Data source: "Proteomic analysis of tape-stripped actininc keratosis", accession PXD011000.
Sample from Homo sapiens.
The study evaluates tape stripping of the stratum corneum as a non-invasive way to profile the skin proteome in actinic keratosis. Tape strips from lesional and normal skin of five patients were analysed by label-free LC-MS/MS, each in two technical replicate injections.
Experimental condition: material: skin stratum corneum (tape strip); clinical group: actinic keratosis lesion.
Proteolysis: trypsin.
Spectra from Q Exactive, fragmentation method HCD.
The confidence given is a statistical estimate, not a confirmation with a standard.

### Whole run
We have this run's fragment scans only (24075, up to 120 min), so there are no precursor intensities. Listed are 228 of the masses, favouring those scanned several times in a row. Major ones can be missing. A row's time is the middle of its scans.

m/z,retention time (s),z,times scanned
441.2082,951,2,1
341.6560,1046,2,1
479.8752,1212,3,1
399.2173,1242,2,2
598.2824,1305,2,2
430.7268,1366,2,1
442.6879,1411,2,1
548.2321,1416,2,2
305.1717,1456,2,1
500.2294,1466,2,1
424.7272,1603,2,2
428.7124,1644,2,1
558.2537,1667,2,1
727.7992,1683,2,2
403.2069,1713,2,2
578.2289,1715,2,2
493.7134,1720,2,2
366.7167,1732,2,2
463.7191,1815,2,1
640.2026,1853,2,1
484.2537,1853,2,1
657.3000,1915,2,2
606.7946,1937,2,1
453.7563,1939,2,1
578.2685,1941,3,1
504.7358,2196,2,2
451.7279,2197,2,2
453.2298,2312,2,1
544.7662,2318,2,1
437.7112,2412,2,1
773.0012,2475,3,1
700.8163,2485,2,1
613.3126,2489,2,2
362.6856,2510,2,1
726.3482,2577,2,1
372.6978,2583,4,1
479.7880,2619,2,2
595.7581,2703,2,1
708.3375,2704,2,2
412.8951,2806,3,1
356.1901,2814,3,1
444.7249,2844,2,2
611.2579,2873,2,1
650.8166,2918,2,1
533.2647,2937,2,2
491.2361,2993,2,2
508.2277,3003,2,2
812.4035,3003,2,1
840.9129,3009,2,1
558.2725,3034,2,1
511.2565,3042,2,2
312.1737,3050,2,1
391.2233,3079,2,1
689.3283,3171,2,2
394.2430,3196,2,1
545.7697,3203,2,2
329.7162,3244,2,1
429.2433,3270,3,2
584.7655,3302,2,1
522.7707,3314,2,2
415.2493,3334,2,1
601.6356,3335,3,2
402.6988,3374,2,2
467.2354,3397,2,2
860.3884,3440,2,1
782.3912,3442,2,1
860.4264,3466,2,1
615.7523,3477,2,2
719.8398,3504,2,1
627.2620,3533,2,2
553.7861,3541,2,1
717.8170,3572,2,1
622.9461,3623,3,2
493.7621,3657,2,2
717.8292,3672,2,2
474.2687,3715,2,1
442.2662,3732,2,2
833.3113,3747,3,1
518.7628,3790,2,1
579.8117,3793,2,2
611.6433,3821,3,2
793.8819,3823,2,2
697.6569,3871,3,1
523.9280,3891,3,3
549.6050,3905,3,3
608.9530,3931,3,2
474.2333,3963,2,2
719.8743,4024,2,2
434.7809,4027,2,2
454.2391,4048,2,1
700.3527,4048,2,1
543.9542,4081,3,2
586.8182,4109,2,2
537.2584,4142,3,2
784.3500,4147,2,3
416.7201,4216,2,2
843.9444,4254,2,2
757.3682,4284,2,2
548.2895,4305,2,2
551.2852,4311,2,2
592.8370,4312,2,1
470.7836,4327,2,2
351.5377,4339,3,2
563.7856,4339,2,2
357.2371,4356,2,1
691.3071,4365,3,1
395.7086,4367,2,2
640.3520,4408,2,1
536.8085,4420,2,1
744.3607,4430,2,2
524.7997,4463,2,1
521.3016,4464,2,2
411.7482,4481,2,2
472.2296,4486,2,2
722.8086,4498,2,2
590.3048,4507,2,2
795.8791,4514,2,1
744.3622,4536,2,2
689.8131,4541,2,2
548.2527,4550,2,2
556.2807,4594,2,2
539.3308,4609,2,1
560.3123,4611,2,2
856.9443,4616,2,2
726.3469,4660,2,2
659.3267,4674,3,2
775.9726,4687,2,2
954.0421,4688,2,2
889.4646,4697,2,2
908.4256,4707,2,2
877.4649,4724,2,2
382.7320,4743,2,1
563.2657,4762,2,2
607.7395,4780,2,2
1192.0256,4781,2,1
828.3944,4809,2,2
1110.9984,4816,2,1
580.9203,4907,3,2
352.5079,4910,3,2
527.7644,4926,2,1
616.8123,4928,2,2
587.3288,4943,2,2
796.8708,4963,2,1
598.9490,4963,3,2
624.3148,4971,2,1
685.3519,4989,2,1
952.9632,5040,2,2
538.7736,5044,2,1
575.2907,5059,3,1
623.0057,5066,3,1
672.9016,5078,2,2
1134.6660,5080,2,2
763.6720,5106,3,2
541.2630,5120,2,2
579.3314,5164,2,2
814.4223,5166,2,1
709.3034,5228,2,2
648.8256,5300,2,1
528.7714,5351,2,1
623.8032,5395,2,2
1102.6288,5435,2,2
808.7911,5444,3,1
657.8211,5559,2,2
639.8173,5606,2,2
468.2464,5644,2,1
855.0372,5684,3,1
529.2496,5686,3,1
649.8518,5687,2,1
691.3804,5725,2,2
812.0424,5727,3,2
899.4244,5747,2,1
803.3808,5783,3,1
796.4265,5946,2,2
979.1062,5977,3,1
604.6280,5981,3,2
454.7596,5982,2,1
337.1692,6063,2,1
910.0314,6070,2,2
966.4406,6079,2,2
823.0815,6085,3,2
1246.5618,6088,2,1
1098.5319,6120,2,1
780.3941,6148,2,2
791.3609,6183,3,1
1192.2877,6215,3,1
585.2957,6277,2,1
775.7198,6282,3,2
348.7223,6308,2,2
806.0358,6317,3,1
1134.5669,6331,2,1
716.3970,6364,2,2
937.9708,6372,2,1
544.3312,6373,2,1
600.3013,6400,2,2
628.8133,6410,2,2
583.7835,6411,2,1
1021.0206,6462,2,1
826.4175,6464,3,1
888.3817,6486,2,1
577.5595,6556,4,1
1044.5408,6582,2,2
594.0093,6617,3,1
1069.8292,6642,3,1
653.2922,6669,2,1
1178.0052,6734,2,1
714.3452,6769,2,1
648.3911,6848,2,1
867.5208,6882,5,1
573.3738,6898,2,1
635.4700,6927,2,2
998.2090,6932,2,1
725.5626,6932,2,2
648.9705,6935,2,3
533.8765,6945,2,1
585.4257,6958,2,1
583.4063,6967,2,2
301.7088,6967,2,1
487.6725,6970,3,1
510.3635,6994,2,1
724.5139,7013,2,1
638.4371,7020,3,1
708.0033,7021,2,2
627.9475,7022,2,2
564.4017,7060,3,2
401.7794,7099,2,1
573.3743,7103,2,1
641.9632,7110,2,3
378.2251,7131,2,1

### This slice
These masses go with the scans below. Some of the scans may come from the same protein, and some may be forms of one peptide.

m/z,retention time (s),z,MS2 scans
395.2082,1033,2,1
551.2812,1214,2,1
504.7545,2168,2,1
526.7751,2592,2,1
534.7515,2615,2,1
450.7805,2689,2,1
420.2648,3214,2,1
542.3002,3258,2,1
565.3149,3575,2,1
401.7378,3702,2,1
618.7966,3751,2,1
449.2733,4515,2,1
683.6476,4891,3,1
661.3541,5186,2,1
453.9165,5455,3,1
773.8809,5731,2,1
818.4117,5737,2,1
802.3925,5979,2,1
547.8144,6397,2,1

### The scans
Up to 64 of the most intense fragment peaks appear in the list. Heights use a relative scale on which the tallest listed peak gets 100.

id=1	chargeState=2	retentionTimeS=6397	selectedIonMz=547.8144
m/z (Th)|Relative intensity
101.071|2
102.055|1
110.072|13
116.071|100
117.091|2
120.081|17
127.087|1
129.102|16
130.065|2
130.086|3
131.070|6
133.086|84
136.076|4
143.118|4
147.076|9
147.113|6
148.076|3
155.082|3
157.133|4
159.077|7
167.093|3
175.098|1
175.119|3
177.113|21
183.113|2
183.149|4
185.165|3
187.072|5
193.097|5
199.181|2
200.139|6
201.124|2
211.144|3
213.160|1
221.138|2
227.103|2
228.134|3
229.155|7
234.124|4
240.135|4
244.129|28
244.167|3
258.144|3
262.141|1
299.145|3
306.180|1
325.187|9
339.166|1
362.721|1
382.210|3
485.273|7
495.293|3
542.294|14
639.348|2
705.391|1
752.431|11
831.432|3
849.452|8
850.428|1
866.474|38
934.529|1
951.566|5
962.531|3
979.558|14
Fragment matches:
* 116.071 = y1
* 866.474 = b9
* 979.558 = b10
* 542.294 = b6
* 752.431 = b8
* 325.187 = y3-H2O
* 849.452 = b9-NH3
* 229.155 = y2
* 485.273 = b5
* 951.566 = a10
* 240.135 = b2-H2O
* 962.531 = b10-NH3
* 228.134 = int. GGL
* 211.144 = y2-H2O
* 258.144 = b2
* 382.210 = int. GPLN
* 639.348 = b7
* 102.055 = E immonium
Best hit: KEGGLGPLNIP
Probability: 0.99

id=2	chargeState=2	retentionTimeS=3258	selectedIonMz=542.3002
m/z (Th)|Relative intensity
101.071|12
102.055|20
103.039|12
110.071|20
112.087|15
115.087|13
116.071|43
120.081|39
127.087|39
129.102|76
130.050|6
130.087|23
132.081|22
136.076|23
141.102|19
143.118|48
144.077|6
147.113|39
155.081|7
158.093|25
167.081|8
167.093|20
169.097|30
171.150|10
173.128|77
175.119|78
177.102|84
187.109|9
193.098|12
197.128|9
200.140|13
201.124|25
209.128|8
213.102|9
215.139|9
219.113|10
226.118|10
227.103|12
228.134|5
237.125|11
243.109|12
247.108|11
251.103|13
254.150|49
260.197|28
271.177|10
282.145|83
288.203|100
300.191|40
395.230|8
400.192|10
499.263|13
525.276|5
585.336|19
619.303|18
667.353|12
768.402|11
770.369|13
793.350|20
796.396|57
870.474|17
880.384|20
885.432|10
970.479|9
Fragment matches:
* 288.203 = y2
* 175.119 = y1
* 796.396 = b7
* 158.093 = y1-NH3
* 102.055 = E immonium
* 585.336 = y5
* 870.474 = y8
* 112.087 = R-NH3 immonium
* 499.263 = b4
* 667.353 = b6
* 768.402 = a7
* 400.192 = b3
* 271.177 = y2-NH3
Best hit: [Carbamidomethyl]-RGEVPAELR
Probability: 0.60

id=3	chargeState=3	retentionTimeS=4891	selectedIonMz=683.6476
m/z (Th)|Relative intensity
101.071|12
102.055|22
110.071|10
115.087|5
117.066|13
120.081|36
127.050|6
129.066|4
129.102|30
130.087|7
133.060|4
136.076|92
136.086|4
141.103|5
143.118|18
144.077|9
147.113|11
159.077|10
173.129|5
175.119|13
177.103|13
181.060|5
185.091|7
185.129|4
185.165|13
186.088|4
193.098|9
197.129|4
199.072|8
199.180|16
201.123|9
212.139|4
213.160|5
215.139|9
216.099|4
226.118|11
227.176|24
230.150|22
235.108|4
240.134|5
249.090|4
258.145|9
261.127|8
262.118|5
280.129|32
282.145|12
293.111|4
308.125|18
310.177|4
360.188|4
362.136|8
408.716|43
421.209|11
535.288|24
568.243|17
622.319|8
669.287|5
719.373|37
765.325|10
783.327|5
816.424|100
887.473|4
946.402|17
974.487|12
Fragment matches:
* 816.424 = y7
* 136.076 = Y immonium
* 408.716 = y7²⁺
* 719.373 = y6
* 280.129 = a2
* 129.102 = y1-H2O
* 535.288 = y4
* 102.055 = E immonium
* 308.125 = b2
* 946.402 = b7
* 568.243 = b4
* 117.066 = a1
* 101.071 = Q immonium
* 282.145 = int. PPS
* 974.487 = y9
* 226.118 = int. PQ
* 421.209 = b3
* 147.113 = y1
* 765.325 = b6-H2O
* 159.077 = int. SA
* 622.319 = y5
* 261.127 = int. LM[Oxidation]
* 130.087 = y1-NH3
* 185.091 = int. PS
* 669.287 = b5
* 783.327 = b6
* 216.099 = int. TN
* 293.111 = int. YE
* 310.177 = y2
* 249.090 = int. M[Oxidation]T
* 360.188 = y6²⁺
Best hit: [Carbamidomethyl]-SYLM[Oxidation]TNYESAPPSPQYK
Probability: 0.70

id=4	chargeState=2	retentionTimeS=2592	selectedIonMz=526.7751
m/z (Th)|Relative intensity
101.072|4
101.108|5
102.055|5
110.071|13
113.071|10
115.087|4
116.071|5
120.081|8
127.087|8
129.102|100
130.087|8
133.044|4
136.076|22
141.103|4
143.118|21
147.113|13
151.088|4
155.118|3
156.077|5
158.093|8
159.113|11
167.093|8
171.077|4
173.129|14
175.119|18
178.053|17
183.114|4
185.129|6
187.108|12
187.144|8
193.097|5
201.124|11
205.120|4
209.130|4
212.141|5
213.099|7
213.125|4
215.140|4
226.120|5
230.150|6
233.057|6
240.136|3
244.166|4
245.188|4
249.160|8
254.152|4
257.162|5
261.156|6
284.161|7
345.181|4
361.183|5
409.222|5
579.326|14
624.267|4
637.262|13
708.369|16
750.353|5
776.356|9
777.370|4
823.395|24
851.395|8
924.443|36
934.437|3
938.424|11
Fragment matches:
* 924.443 = y8
* 823.395 = y7
* 136.076 = Y immonium
* 175.119 = y1
* 708.369 = y6
* 579.326 = y5
* 158.093 = y1-NH3
* 230.150 = b2
* 101.108 = a1
* 102.055 = E immonium
* 409.222 = y3
* 212.141 = b2-H2O
* 213.125 = b2-NH3
* 345.181 = b3
Best hit: KTDEGIAYR
Probability: 0.99

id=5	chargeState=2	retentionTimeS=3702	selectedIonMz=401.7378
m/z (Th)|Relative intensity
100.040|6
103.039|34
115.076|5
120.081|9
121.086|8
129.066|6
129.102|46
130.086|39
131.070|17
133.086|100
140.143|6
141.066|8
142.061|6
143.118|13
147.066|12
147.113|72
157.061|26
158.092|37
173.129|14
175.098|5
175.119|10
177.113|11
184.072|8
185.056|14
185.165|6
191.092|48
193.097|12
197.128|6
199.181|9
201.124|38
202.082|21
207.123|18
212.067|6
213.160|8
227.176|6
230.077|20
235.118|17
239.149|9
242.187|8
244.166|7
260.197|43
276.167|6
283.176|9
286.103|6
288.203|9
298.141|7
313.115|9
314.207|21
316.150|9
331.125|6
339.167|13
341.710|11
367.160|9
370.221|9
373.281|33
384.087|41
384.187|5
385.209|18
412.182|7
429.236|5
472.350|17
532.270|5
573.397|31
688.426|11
Fragment matches:
* 147.113 = y1
* 129.102 = y1-H2O
* 260.197 = y2
* 130.086 = y1-NH3
* 373.281 = y3
* 573.397 = y5
* 202.082 = a2
* 314.207 = int. TVL
* 230.077 = b2
* 472.350 = y4
* 688.426 = y6
* 313.115 = b3-H2O
* 316.150 = int. DTV
* 242.187 = y2-H2O
* 412.182 = b4-H2O
* 298.141 = int. DTV-H2O
* 331.125 = b3
* 212.067 = b2-H2O
* 429.236 = int. DTVL
Best hit: [Carbamidomethyl]-GDTVLLK
Probability: 0.85

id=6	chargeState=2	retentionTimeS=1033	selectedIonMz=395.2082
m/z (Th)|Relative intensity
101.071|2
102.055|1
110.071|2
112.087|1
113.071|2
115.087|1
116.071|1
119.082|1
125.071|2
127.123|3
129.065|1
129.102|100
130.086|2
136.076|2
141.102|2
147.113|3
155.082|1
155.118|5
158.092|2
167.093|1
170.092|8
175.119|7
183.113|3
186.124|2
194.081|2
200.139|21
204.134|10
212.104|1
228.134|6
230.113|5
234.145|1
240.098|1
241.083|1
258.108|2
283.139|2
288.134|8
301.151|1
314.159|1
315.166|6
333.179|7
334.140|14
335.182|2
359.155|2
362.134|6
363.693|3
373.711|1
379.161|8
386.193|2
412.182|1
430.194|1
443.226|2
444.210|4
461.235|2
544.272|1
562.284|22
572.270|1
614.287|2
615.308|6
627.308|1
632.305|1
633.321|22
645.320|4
Fragment matches:
* 129.102 = a1
* 633.321 = y6
* 562.284 = y5
* 200.139 = a2
* 204.134 = y2
* 333.179 = y3
* 315.166 = y3-H2O
* 228.134 = b2
* 615.308 = y6-H2O
* 230.113 = int. TQ
* 444.210 = y4-NH3
* 147.113 = y1
* 130.086 = y1-NH3
* 101.071 = Q immonium
* 461.235 = y4
* 258.108 = int. QE
* 359.155 = int. TQE
* 443.226 = y4-H2O
* 186.124 = y2-H2O
* 283.139 = int. ATQ-H2O
* 102.055 = E immonium
* 430.194 = int. ATQE
* 212.104 = int. TQ-H2O
* 544.272 = y5-H2O
* 240.098 = int. QE-H2O
* 301.151 = int. ATQ
Best hit: [Carbamidomethyl]-VATQEGK
Probability: 0.85

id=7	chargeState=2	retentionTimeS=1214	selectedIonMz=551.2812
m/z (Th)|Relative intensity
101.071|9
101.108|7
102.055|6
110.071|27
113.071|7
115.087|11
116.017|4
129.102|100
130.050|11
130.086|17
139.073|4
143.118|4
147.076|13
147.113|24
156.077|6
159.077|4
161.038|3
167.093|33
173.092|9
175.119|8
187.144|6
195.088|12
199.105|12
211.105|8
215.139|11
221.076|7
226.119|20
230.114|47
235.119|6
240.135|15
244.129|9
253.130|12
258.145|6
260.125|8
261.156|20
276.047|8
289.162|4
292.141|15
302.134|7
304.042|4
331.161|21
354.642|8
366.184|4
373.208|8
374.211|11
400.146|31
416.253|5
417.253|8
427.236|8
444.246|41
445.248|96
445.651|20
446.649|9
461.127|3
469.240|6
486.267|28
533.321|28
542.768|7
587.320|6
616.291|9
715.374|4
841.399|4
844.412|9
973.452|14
Fragment matches:
* 129.102 = y1-H2O
* 486.267 = y4
* 147.113 = y1
* 261.156 = y2
* 130.086 = y1-NH3
* 240.135 = b2-H2O
* 973.452 = y8
* 244.129 = y2-NH3
* 101.071 = Q immonium
* 616.291 = b5
* 844.412 = y7
* 542.768 = p-NH3²⁺
* 101.108 = a1
* 469.240 = y4-NH3
* 102.055 = E immonium
* 587.320 = y5
* 258.145 = b2
* 715.374 = y6
* 841.399 = b7
Best hit: KEEQTPQNK
Probability: 0.99

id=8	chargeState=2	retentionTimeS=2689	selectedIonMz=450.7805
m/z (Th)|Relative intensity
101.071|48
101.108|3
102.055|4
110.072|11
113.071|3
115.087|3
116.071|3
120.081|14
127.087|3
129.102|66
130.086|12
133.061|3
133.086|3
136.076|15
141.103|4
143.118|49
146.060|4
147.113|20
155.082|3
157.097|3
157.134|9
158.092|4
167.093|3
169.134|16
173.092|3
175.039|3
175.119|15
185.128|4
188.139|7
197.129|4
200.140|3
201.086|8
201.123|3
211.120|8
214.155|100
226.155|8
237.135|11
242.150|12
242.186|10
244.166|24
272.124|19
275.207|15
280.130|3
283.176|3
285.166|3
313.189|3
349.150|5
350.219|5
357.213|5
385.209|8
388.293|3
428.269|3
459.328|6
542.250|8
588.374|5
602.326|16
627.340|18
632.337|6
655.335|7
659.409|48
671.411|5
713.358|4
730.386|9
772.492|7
Fragment matches:
* 214.155 = a2
* 129.102 = y1-H2O
* 101.071 = a1
* 659.409 = y6
* 147.113 = y1
* 272.124 = int. AEA
* 275.207 = y2
* 130.086 = y1-NH3
* 242.150 = b2
* 385.209 = int. IAEA
* 772.492 = y7
* 459.328 = y4
* 588.374 = y5
* 102.055 = E immonium
* 388.293 = y3
* 101.108 = K immonium
* 313.189 = b3
Best hit: [Carbamidomethyl]-AIAEAIKK
Probability: 0.85

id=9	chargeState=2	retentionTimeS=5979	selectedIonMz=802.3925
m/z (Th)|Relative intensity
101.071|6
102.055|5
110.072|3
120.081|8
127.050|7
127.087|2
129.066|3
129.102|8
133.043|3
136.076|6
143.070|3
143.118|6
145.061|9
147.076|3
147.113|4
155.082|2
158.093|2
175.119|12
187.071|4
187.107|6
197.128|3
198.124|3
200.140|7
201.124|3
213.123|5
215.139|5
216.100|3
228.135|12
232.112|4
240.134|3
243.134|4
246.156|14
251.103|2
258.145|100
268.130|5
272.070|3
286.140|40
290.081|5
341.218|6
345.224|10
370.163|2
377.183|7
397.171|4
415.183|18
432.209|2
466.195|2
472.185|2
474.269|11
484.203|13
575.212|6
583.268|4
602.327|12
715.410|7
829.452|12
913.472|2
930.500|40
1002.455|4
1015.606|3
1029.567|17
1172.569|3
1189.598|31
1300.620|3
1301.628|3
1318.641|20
Fragment matches:
* 258.145 = a2
* 930.500 = y8
* 286.140 = b2
* 1189.598 = y10
* 1318.641 = y11
* 415.183 = b3
* 1029.567 = y9
* 246.156 = y2
* 602.327 = y5
* 829.452 = y7
* 228.135 = int. NL
* 175.119 = y1
* 474.269 = y4
* 345.224 = y3
* 145.061 = a1
* 715.410 = y6
* 200.140 = int. NL-CO
* 575.212 = b4
* 101.071 = Q immonium
* 290.081 = int. EC[Carbamidomethyl]
* 215.139 = int. LE-CO
* 102.055 = E immonium
* 268.130 = b2-H2O
* 397.171 = b3-H2O
* 1002.455 = b8
* 243.134 = int. LE
* 1172.569 = y10-NH3
* 1301.628 = y11-H2O M+1
* 133.043 = C(cam) immonium
* 1300.620 = y11-H2O
* 216.100 = int. TN
* 201.124 = int. VT
* 272.070 = int. EC[Carbamidomethyl]-H2O
* 158.093 = y1-NH3
* 913.472 = y8-NH3
Best hit: [Carbamidomethyl]-DLEC[Carbamidomethyl]VTNLQEVAR
Probability: 0.50
Not ruled out: D[Carbamidomethyl]LEC[Carbamidomethyl]VTNLQEVAR, 0.10
Too few site-determining ions to place the modification firmly.

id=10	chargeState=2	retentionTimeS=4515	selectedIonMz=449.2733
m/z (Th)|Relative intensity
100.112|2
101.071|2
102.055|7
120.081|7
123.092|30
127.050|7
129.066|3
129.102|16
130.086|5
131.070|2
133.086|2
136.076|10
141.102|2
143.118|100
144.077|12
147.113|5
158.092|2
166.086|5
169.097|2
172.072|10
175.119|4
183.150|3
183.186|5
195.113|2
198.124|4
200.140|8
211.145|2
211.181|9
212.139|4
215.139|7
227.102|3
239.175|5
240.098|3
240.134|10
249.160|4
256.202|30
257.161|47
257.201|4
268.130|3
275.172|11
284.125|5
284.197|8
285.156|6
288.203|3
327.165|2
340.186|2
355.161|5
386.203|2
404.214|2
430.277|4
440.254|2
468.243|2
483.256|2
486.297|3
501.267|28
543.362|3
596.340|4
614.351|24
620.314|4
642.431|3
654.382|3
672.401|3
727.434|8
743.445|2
Fragment matches:
* 143.118 = a1
* 257.161 = y3-H2O
* 256.202 = a2
* 501.267 = y5
* 614.351 = y6
* 129.102 = y1-H2O
* 275.172 = y3
* 200.140 = y2-H2O
* 284.197 = b2
* 727.434 = y7
* 102.055 = E immonium
* 147.113 = y1
* 284.125 = int. PEG
* 355.161 = int. PEGA
* 130.086 = y1-NH3
* 596.340 = y6-H2O
* 227.102 = int. PE
* 183.150 = int. LP-CO
* 129.066 = int. GA
* 211.145 = int. LP
* 404.214 = y4
* 101.071 = int. GA-CO
* 340.186 = int. LPE
* 386.203 = y4-H2O
* 483.256 = y5-H2O
Best hit: [Carbamidomethyl]-IILPEGAK
Probability: 0.90

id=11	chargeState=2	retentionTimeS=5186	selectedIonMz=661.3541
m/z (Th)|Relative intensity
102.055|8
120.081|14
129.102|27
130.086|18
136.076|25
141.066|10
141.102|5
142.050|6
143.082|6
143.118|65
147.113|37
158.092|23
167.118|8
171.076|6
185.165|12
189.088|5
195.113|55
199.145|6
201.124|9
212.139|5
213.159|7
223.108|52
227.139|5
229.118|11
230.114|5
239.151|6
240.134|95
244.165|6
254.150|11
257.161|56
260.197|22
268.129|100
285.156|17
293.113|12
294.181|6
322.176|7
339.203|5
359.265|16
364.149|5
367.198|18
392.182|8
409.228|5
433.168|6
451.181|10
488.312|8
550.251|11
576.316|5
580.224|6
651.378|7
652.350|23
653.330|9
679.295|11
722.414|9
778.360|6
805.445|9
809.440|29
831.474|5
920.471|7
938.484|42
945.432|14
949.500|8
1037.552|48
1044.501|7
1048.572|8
Fragment matches:
* 268.129 = b2-NH3
* 257.161 = a2
* 1037.552 = y9
* 938.484 = y8
* 147.113 = y1
* 809.440 = y7
* 129.102 = y1-H2O
* 136.076 = Y immonium
* 652.350 = p-H2O²⁺
* 158.092 = a1
* 260.197 = y2
* 367.198 = b3-NH3
* 130.086 = y1-NH3
* 285.156 = b2
* 359.265 = y3
* 945.432 = b8-H2O
* 293.113 = int. YE
* 185.165 = int. VI-CO
* 229.118 = int. VE
* 451.181 = int. ESAY
* 722.414 = y6
* 201.124 = int. VE-CO
* 653.330 = b6-H2O
* 488.312 = y4
* 102.055 = E immonium
* 392.182 = int. YEV
* 1044.501 = b9-H2O
* 651.378 = y5
* 920.471 = y8-H2O
* 213.159 = int. VI
* 199.145 = int. VV
* 364.149 = int. AYE
Best hit: [Carbamidomethyl]-QVVESAYEVIK
Probability: 0.25

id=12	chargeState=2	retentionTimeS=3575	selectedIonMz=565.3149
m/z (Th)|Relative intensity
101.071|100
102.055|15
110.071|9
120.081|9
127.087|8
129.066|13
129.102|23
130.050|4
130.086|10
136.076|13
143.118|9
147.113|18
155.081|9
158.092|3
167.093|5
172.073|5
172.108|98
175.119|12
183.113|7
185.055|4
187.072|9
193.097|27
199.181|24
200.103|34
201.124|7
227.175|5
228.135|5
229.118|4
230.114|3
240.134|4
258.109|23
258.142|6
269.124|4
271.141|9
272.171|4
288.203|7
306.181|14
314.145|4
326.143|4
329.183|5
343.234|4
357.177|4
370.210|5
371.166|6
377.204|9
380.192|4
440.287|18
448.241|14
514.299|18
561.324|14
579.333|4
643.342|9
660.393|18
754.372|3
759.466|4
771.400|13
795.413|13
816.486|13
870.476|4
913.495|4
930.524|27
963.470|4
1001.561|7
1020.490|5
Fragment matches:
* 101.071 = a1
* 172.108 = a2
* 200.103 = b2
* 930.524 = y9
* 129.102 = y1-H2O
* 660.393 = y6
* 147.113 = y1
* 102.055 = E immonium
* 448.241 = y4
* 561.324 = y5
* 129.066 = b1
* 816.486 = y8
* 130.086 = y1-NH3
* 377.204 = y3
* 271.141 = int. NGV
* 1001.561 = y10
* 258.142 = y2-H2O
* 371.166 = b4
* 172.073 = int. NG
* 370.210 = int. NGVV
* 913.495 = y9-NH3
* 759.466 = y7
* 314.145 = b3
Best hit: [Carbamidomethyl]-AANGVVLATEK
Probability: 0.85

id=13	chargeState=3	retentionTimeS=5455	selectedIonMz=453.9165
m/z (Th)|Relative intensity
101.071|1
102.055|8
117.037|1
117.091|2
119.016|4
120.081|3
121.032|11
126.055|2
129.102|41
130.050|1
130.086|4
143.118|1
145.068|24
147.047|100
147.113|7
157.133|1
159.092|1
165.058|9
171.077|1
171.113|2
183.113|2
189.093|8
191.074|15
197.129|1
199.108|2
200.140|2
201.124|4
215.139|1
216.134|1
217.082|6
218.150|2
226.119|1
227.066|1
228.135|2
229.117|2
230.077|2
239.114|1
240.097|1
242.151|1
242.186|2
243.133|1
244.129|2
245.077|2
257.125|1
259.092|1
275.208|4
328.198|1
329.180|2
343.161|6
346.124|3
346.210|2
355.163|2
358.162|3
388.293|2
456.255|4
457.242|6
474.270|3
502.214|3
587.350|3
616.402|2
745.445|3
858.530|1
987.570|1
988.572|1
Fragment matches:
* 129.102 = a1
* 102.055 = E immonium
* 147.113 = y1
* 275.208 = y2
* 130.086 = y1-NH3
* 502.214 = b4
* 745.445 = y6
* 346.124 = int. SEE
* 358.162 = int. IED
* 388.293 = y3
* 616.402 = y5
* 244.129 = b2
* 355.163 = b3-H2O
* 858.530 = y7
* 226.119 = b2-H2O
* 216.134 = a2
* 988.572 = y8 M+1
* 987.570 = y8
Best hit: [Carbamidomethyl]-VSEEIEDIIKK
Probability: 0.70

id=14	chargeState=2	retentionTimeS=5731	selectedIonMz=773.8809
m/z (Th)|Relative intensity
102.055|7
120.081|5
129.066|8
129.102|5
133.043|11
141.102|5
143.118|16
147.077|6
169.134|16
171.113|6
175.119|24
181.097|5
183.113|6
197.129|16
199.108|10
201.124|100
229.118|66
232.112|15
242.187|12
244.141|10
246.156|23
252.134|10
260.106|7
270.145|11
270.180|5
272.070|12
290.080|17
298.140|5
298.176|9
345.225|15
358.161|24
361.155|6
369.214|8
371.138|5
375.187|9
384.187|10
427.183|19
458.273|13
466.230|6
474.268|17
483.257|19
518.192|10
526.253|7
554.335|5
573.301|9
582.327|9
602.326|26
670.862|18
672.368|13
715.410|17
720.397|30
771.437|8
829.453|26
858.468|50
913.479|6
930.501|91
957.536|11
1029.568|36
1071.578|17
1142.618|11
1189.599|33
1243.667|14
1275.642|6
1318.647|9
Fragment matches:
* 201.124 = a2
* 930.501 = y8
* 229.118 = b2
* 1029.568 = y9
* 1189.599 = y10
* 829.453 = y7
* 602.326 = y5
* 358.161 = b3
* 175.119 = y1
* 246.156 = y2
* 715.410 = y6
* 290.080 = int. EC[Carbamidomethyl]
* 474.268 = y4
* 143.118 = int. VA-CO
* 232.112 = int. C[Carbamidomethyl]V-CO
* 345.225 = y3
* 272.070 = int. EC[Carbamidomethyl]-H2O
* 133.043 = C(cam) immonium
* 518.192 = b4
* 1318.647 = y11
* 102.055 = E immonium
* 260.106 = int. C[Carbamidomethyl]V
* 361.155 = int. C[Carbamidomethyl]VT
* 171.113 = int. VA
* 913.479 = y8-NH3
Best hit: DLEC[Carbamidomethyl]VTNLQEVAR
Probability: 0.99

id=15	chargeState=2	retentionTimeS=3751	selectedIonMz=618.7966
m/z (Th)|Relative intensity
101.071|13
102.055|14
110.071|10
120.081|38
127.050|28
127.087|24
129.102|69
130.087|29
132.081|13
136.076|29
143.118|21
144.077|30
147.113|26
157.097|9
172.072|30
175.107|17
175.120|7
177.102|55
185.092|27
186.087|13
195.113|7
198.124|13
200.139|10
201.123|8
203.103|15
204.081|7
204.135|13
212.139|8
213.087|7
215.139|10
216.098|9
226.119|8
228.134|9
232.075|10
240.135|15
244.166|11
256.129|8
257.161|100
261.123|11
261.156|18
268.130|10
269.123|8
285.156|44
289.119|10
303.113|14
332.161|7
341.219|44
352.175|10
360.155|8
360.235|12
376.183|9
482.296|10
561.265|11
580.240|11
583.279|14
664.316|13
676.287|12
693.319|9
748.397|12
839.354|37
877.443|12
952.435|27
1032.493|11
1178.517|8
Fragment matches:
* 257.161 = a2
* 129.102 = y1-H2O
* 285.156 = b2
* 839.354 = y7
* 144.077 = a1
* 172.072 = b1
* 130.087 = y1-NH3
* 136.076 = Y immonium
* 952.435 = y8
* 147.113 = y1
* 261.156 = y2
* 676.287 = y6
* 561.265 = y5
* 268.130 = b2-NH3
* 376.183 = y3
Best hit: [Carbamidomethyl]-NLIYDNADNK
Probability: 0.85

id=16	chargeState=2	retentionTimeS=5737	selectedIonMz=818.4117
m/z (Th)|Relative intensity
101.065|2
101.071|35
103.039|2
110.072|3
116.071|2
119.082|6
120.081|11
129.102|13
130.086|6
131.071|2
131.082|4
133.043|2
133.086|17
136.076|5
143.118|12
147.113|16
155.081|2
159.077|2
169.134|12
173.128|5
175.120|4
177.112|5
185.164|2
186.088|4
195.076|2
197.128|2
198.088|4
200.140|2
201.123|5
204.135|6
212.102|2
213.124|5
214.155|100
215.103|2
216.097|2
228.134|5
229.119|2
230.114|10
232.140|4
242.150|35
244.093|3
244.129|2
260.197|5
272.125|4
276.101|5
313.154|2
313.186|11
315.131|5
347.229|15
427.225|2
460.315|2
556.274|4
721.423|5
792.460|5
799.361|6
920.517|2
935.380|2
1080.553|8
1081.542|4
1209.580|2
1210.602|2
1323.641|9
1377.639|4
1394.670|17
Fragment matches:
* 214.155 = a2
* 242.150 = b2
* 101.071 = a1
* 1394.670 = y12
* 147.113 = y1
* 347.229 = y3
* 129.102 = y1-H2O
* 313.186 = b3
* 120.081 = F immonium
* 1323.641 = y11
* 1080.553 = y9
* 130.086 = y1-NH3
* 315.131 = int. ANE
* 792.460 = y7
* 201.123 = int. IS
* 260.197 = y2
* 173.128 = int. IS-CO
* 721.423 = y6
* 186.088 = int. AN
* 556.274 = b5
* 1377.639 = y12-NH3
* 244.093 = int. NE
* 133.043 = C(cam) immonium
* 1209.580 = y10
* 460.315 = y4
* 427.225 = b4
* 216.097 = int. NE-CO
* 920.517 = y8
Best hit: [Carbamidomethyl]-AIANEC[Carbamidomethyl]QANFISIK
Probability: 0.65

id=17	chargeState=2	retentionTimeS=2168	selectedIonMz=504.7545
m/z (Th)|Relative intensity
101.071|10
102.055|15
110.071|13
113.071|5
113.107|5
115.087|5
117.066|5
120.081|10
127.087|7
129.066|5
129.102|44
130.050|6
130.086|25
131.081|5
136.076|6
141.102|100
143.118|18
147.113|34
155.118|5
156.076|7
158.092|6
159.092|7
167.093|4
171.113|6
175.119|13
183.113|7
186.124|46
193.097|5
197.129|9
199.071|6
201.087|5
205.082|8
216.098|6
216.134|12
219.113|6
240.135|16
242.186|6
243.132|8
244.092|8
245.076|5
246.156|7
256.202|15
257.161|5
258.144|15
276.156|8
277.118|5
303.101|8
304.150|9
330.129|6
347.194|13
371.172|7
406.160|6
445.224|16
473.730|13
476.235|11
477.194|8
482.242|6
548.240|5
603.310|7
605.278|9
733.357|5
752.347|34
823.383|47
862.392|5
Fragment matches:
* 823.383 = y7
* 186.124 = b1
* 129.102 = y1-H2O
* 752.347 = y6
* 147.113 = y1
* 130.086 = y1-NH3
* 240.135 = b2-NH3
* 258.144 = y2-H2O
* 102.055 = E immonium
* 347.194 = y3
* 476.235 = y4
* 120.081 = F immonium
* 605.278 = y5
* 276.156 = y2
* 406.160 = int. FEE
* 330.129 = int. EEA
* 862.392 = b7
* 257.161 = b2
* 733.357 = b6
Best hit: [Carbamidomethyl]-KAFEEAEK
Probability: 0.85

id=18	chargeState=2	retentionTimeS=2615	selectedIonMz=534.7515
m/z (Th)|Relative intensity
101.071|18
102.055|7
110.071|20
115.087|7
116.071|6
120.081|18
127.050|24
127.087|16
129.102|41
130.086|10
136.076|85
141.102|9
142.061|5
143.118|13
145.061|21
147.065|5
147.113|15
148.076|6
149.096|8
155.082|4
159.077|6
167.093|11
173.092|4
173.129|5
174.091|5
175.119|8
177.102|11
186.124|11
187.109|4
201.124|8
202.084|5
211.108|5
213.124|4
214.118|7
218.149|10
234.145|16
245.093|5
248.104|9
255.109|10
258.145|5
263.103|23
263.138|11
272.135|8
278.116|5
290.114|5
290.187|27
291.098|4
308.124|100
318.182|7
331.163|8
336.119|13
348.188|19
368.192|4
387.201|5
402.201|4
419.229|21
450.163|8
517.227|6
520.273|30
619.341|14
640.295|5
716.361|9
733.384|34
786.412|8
Fragment matches:
* 308.124 = a2
* 136.076 = Y immonium
* 129.102 = y1-H2O
* 733.384 = y7
* 520.273 = y5
* 419.229 = y4
* 145.061 = a1
* 348.188 = y3
* 234.145 = y2
* 147.113 = y1
* 619.341 = y6
* 336.119 = b2
* 186.124 = int. NV-CO
* 130.086 = y1-NH3
* 716.361 = y7-NH3
* 450.163 = b3
* 201.124 = int. VT
* 331.163 = y3-NH3
* 214.118 = int. NV
* 278.116 = int. YN
* 202.084 = int. NS
* 173.129 = int. VT-CO
* 173.092 = int. TA
* 155.082 = int. TA-H2O
* 402.201 = y4-NH3
Best hit: [Carbamidomethyl]-DYNVTANSK
Probability: 0.70

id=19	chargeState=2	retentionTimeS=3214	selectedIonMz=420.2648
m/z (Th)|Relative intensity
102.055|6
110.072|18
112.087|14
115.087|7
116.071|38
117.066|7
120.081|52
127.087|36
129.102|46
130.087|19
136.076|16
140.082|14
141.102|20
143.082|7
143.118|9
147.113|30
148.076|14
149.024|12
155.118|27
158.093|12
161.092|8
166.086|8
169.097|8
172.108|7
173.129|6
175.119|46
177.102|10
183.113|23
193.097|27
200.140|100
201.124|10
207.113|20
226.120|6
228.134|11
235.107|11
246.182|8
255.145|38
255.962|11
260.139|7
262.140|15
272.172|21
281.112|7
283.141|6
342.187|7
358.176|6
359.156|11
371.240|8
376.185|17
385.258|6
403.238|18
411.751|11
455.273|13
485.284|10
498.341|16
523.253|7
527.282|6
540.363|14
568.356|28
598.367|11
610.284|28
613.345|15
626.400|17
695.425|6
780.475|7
Fragment matches:
* 175.119 = y1
* 255.145 = y2-NH3
* 568.356 = b6
* 272.172 = y2
* 112.087 = R-NH3 immonium
* 540.363 = a6
* 455.273 = b5
* 158.093 = y1-NH3
* 411.751 = p-NH3²⁺
* 143.118 = a2
* 385.258 = y3
Best hit: VAAGRLPR
Probability: 0.75

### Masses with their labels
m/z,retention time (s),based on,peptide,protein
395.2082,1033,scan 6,[Carbamidomethyl]-VATQEGK,GGCT
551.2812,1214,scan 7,KEEQTPQNK,LDHA
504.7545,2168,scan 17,[Carbamidomethyl]-KAFEEAEK,VCP
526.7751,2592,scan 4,KTDEGIAYR,PRDX2
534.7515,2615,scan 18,[Carbamidomethyl]-DYNVTANSK (uncertain),"LDHA, if the peptide is right"
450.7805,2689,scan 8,[Carbamidomethyl]-AIAEAIKK,FAM25A
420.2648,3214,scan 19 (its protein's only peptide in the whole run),VAAGRLPR (uncertain),"MCM2, if the peptide is right (rests on one peptide)"
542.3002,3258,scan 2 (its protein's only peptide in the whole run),[Carbamidomethyl]-RGEVPAELR (uncertain),"NSFL1C, if the peptide is right (rests on one peptide)"
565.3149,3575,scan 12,[Carbamidomethyl]-AANGVVLATEK,PSMA2
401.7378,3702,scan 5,[Carbamidomethyl]-GDTVLLK,VCP (or a close relative)
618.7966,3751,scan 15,[Carbamidomethyl]-NLIYDNADNK,PKP3
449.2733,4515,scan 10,[Carbamidomethyl]-IILPEGAK,RPN1
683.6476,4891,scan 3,[Carbamidomethyl]-SYLM[Oxidation]TNYESAPPSPQYK (uncertain),"GGCT, if the peptide is right"
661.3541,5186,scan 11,[Carbamidomethyl]-QVVESAYEVIK (only a guess),"LDHA, if the peptide is right"
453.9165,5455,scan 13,[Carbamidomethyl]-VSEEIEDIIKK (uncertain),"GGCT, if the peptide is right"
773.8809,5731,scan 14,DLEC[Carbamidomethyl]VTNLQEVAR,CTSA
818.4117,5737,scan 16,[Carbamidomethyl]-AIANEC[Carbamidomethyl]QANFISIK (uncertain),"VCP, if the peptide is right"
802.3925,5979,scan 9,[Carbamidomethyl]-DLEC[Carbamidomethyl]VTNLQEVAR (uncertain),"CTSA, if the peptide is right"
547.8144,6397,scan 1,KEGGLGPLNIP,PRDX2

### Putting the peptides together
- Scans 1 and 4: 2 peptides of Peroxiredoxin-2 (PRDX2, P32119). These scans cover residues 92-102 and 119-127 of its 198 residues.
- Scans 5 and 17: 2 peptides of Transitional endoplasmic reticulum ATPase (VCP, P55072). These scans cover residues 54-60 and 288-295 of its 806 residues. 1 of the peptides could also come from a close relative. Scan 16 may belong here too.